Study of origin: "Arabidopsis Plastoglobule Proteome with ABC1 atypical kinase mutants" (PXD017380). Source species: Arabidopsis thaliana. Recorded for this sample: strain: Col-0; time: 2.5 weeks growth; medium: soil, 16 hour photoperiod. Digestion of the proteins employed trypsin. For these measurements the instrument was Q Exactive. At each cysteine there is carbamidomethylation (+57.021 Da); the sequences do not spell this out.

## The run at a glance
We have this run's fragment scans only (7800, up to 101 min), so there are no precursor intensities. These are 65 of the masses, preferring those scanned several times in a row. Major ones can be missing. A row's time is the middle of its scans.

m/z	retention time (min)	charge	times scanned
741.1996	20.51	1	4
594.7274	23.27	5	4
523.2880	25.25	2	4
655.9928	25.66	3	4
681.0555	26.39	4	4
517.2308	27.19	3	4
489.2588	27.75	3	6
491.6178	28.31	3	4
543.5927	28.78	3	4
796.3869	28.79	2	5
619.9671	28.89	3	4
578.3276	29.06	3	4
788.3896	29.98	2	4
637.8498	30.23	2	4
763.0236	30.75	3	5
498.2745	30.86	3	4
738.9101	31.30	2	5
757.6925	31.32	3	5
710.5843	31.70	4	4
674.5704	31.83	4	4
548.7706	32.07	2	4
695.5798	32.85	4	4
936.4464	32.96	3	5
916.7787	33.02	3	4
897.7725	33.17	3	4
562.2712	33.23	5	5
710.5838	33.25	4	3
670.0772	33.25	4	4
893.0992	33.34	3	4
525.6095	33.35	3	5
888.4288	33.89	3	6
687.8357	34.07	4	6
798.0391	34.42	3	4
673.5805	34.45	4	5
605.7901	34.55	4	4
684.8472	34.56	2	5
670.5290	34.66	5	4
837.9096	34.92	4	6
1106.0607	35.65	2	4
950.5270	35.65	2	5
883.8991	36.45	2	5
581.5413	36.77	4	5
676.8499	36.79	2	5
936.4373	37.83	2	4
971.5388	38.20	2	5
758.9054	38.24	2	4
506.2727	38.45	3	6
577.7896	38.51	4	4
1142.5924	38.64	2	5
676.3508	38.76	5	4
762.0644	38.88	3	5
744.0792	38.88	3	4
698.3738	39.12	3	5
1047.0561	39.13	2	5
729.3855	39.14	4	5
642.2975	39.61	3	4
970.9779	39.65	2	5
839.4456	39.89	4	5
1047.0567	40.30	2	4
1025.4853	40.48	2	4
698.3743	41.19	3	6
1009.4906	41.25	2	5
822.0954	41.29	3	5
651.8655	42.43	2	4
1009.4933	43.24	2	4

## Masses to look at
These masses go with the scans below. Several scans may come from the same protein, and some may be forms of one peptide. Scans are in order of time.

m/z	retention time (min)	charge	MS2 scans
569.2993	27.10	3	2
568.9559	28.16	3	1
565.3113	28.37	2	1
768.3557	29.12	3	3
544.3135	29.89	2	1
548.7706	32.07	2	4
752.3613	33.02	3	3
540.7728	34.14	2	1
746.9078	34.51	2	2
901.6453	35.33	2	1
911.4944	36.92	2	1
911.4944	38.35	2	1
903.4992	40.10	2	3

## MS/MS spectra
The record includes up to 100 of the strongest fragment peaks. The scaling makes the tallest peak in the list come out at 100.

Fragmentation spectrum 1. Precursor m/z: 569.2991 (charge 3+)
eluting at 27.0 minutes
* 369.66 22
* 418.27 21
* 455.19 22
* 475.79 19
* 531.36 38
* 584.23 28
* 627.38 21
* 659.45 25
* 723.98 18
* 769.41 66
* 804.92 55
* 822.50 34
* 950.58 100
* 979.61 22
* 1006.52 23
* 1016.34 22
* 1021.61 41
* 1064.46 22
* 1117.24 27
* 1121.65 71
Fragment annotation: 455.19 b5+, 475.79 y9++, 584.23 b6+, 659.45 y6+, 769.41 y15++, 804.92 y16++, 822.50 y7+, 950.58 y9+, 1021.61 y10+
Putative IDs:
1) PADGNETAGAYKIAVTK - 0.99
From: Transketolase-1, chloroplastic (TKL-1, Q8RWV0) (or a close relative)

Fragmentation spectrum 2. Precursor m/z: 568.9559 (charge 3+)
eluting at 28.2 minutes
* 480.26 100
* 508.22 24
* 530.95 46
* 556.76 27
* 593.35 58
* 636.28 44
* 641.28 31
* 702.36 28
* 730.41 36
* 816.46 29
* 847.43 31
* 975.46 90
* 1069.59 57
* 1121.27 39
Fragment annotation: 480.26 y4+, 508.22 b5+, 556.76 b10++, 593.35 y5+, 636.28 b6+, 730.41 y6+, 975.46 b9+, 1069.59 y9+
Putative IDs:
1) DGPTHQPIEHIASFR - 0.90
From: Transketolase-1, chloroplastic (TKL-1, Q8RWV0)

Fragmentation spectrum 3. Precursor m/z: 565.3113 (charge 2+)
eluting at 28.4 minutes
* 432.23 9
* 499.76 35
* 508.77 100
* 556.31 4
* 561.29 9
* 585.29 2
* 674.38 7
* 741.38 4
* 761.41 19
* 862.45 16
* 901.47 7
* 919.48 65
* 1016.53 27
Fragment annotation: 499.76 y10-H2O++, 508.77 y10++, 556.31 precursor-H2O++, 561.29 y5+, 585.29 int PGTSIE, 674.38 y6+, 761.41 y7+, 862.45 y8+, 901.47 y9-H2O+, 919.48 y9+, 1016.53 y10+
Putative IDs:
1) LPGTSIEGVEK - 0.99
From: Transketolase-1, chloroplastic (TKL-1, Q8RWV0)

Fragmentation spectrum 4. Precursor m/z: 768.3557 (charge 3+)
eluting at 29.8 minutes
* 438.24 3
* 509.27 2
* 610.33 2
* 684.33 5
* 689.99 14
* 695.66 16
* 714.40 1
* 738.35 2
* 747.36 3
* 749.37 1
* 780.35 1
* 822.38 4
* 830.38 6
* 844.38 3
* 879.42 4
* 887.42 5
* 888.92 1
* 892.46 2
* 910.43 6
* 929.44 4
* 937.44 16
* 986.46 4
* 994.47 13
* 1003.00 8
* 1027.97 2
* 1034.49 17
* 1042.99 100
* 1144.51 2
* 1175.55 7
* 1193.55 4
Fragment annotation: 438.24 y4+, 509.27 y5+, 610.33 y6+, 695.66 y19+++, 830.38 y15++, 910.43 y9+, 937.44 y17++, 994.47 y18++, 1034.49 y19-NH3++, 1042.99 y19++, 1175.55 y12-H2O+, 1193.55 y12+
Putative IDs:
1) AM[+15.9949]PNTLM[+31.9898]FRPADGNETAGAYK - 0.40
From: Transketolase-1, chloroplastic (TKL-1, Q8RWV0), if the peptide is right

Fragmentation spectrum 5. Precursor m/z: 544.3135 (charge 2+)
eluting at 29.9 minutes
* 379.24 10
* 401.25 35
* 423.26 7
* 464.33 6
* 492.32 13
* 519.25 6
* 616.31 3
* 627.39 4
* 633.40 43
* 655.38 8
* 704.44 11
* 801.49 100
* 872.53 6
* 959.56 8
Fragment annotation: 379.24 int PAPL, 401.25 y7++, 633.40 y5+, 655.38 int PAPLLY, 704.44 y6+, 801.49 y7+, 872.53 y8+, 959.56 y9+
Putative IDs:
1) GASAPAPLLYK - 0.99
From: Transketolase-1, chloroplastic (TKL-1, Q8RWV0)

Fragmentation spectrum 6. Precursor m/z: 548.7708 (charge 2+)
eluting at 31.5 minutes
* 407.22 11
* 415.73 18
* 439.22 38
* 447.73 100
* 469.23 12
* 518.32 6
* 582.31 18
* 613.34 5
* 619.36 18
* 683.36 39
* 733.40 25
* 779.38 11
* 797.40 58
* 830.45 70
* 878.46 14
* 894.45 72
Fragment annotation: 439.22 y7-NH3++, 447.73 y7++, 469.23 y3+, 582.31 y4+, 619.36 y5-CH4SO+, 683.36 y5+, 733.40 y6-CH4SO+, 779.38 y6-H2O+, 797.40 y6+, 830.45 y7-CH4SO+, 894.45 y7+
Putative IDs:
1) AMPNTLM[+15.9949]FR - 0.99
From: Transketolase-1, chloroplastic (TKL-1, Q8RWV0)

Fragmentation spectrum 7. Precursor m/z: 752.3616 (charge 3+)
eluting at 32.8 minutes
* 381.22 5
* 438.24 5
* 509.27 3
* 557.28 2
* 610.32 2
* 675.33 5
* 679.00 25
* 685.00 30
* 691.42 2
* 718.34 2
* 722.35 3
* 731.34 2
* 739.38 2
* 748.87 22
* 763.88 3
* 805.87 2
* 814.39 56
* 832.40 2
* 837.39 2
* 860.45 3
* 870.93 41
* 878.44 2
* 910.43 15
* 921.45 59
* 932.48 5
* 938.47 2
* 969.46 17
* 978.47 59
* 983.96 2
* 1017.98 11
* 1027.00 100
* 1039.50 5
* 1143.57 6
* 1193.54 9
Fragment annotation: 381.22 y3+, 438.24 y4+, 509.27 y5+, 557.28 int PNTLM, 610.32 y6+, 675.33 y13++, 722.35 y7-NH3+, 739.38 y7+, 748.87 y14++, 805.87 y15-NH3++, 814.39 y15++, 870.93 y16++, 910.43 y9+, 921.45 y17++, 969.46 y18-H2O++, 978.47 y18++, 1017.98 y19-H2O++, 1027.00 y19++, 1193.54 y12+
Putative IDs:
1) AMPNTLMFRPADGNETAGAYK - 0.99
From: Transketolase-1, chloroplastic (TKL-1, Q8RWV0)

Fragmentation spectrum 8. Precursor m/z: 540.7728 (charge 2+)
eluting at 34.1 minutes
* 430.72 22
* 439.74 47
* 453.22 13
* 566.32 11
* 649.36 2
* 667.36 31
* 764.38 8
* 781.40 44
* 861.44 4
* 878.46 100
Compared with scan 6, the neutral mass is about 16.00 Da lighter. Moved by the same mass, divided by the ion's charge: that scan's y4+ to 566.32, y5+ to 667.36, y6+ to 781.40, y7+ to 878.46, y7++ to 439.74.
Fragment annotation: 430.72 y7-H2O++, 439.74 y7++, 453.22 y3+, 566.32 y4+, 649.36 y5-H2O+, 667.36 y5+, 764.38 y6-NH3+, 781.40 y6+, 861.44 y7-NH3+, 878.46 y7+
Putative IDs:
1) AMPNTLMFR - 0.99
From: Transketolase-1, chloroplastic (TKL-1, Q8RWV0)

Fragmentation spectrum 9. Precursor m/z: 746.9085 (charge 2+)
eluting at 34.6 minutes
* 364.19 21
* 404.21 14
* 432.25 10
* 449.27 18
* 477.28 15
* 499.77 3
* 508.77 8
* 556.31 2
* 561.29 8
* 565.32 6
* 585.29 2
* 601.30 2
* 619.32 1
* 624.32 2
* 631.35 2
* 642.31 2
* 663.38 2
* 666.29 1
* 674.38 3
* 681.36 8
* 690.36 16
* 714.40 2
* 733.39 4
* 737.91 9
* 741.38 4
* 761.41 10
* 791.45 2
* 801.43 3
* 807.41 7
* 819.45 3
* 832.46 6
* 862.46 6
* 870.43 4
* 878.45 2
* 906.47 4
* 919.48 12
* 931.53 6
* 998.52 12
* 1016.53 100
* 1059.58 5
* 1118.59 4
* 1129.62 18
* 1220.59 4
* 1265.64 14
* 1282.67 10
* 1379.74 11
Relative to scan 3, the neutral mass is about 363.19 Da heavier. Recurring here: scan 3's y5+, y6+, y7+, y8+, y9+, y10+ and y10++.
Fragment annotation: 432.25 y4+, 477.28 b4+, 499.77 y10-H2O++, 508.77 y10++, 556.31 y11-H2O++, 561.29 y5+, 565.32 y11++, 585.29 int PGTSIE, 619.32 int PH[+15.9949]LPGT, 631.35 b6+, 674.38 y6+, 681.36 y13-H2O++, 690.36 y13++, 714.40 b7-H2O+, 737.91 precursor-H2O++, 761.41 y7+, 791.45 a8+, 801.43 b8-H2O+, 819.45 b8+, 862.46 y8+, 919.48 y9+, 998.52 y10-H2O+, 1016.53 y10+, 1118.59 b11+, 1129.62 y11+, 1265.64 y12-NH3+, 1282.67 y12+, 1379.74 y13+
Putative IDs:
1) LPH[+15.9949]LPGTSIEGVEK - 0.70
From: Transketolase-1, chloroplastic (TKL-1, Q8RWV0), if the peptide is right

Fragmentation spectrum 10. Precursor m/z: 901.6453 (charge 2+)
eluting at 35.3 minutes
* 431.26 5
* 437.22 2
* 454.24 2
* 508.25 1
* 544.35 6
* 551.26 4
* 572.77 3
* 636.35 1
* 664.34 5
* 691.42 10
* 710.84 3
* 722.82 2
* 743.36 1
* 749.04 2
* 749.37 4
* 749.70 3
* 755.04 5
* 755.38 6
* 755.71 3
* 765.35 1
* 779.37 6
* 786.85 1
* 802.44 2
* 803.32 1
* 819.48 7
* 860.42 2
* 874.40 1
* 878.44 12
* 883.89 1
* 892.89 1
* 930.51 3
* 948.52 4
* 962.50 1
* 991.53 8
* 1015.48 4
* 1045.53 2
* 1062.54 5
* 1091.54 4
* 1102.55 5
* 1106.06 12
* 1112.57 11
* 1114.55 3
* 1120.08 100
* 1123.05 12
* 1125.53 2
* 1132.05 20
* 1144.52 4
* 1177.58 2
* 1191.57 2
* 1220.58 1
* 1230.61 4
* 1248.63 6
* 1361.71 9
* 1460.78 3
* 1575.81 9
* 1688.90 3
Fragment annotation: no ion series assigned
Putative IDs: no peptide assigned

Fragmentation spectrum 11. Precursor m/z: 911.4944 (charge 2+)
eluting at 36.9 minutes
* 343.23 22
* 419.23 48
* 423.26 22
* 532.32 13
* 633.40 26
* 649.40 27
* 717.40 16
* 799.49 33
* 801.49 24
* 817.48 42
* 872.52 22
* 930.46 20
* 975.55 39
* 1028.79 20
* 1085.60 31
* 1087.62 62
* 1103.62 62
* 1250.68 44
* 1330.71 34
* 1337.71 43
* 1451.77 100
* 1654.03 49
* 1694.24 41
Fragment annotation: 423.26 y3+, 649.40 y5+, 817.48 y7+, 975.55 y9+, 1085.60 y11-H2O+, 1103.62 y11+, 1250.68 y12+, 1337.71 y13+, 1451.77 y14+
Putative IDs:
1) SIGINSFGASAPAP[+15.9949]LLYK - 0.20
2) SIGINSFGASAP[+15.9949]APLLYK - 0.20
From: Transketolase-1, chloroplastic (TKL-1, Q8RWV0), if the peptide is right

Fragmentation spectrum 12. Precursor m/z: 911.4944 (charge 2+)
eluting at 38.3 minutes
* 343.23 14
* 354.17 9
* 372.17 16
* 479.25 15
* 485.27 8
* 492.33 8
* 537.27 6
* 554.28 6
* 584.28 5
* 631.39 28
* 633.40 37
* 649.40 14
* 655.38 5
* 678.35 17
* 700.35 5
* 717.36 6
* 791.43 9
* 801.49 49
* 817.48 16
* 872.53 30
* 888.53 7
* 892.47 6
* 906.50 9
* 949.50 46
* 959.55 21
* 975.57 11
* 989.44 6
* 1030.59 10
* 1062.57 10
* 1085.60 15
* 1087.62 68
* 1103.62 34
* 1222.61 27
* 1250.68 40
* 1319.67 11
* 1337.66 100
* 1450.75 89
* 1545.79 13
Fragment annotation: no ion series assigned
Putative IDs: no reliable match

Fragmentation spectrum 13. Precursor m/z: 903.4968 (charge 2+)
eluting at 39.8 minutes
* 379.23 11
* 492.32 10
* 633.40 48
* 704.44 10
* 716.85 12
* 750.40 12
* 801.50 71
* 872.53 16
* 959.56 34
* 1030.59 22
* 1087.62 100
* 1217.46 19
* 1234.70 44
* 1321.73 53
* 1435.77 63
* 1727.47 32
Against scan 5, this peptide measures about 718.37 Da heavier. The peaks in common include that scan's y5+, y6+, y7+, y8+ and y9+.
Fragment annotation: 492.32 int PAPLL, 633.40 y5+, 704.44 y6+, 801.50 y7+, 872.53 y8+, 959.56 y9+, 1030.59 y10+, 1087.62 y11+, 1234.70 y12+, 1321.73 y13+, 1435.77 y14+
Putative IDs:
1) SIGINSFGASAPAPLLYK - 0.99
From: Transketolase-1, chloroplastic (TKL-1, Q8RWV0)

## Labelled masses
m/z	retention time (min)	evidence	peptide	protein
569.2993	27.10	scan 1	PADGNETAGAYKIAVTK	TKL-1 (or a close relative)
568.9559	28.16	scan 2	DGPTHQPIEHIASFR	TKL-1
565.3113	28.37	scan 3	LPGTSIEGVEK	TKL-1
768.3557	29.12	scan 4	AM[+15.9949]PNTLM[+31.9898]FRPADGNETAGAYK (only a guess)	TKL-1, if the peptide is right
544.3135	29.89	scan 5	GASAPAPLLYK	TKL-1
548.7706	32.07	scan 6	AMPNTLM[+15.9949]FR	TKL-1
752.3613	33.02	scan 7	AMPNTLMFRPADGNETAGAYK	TKL-1
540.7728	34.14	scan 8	AMPNTLMFR	TKL-1
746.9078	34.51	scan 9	LPH[+15.9949]LPGTSIEGVEK (uncertain)	TKL-1, if the peptide is right
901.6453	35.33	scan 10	unknown	-
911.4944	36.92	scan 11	SIGINSFGASAPAP[+15.9949]LLYK (only a guess)	TKL-1, if the peptide is right
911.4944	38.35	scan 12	unknown	-
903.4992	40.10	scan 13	SIGINSFGASAPAPLLYK	TKL-1

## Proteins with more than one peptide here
- Scans 1, 2, 3, 5, 6, 7, 8 and 13: 7 peptides of Transketolase-1, chloroplastic (TKL-1, Q8RWV0). These scans cover residues 547-587, 604-614 and 707-724 of its 741 residues. 1 of the peptides could also come from a close relative. Scans 4, 9 and 11 may belong here too.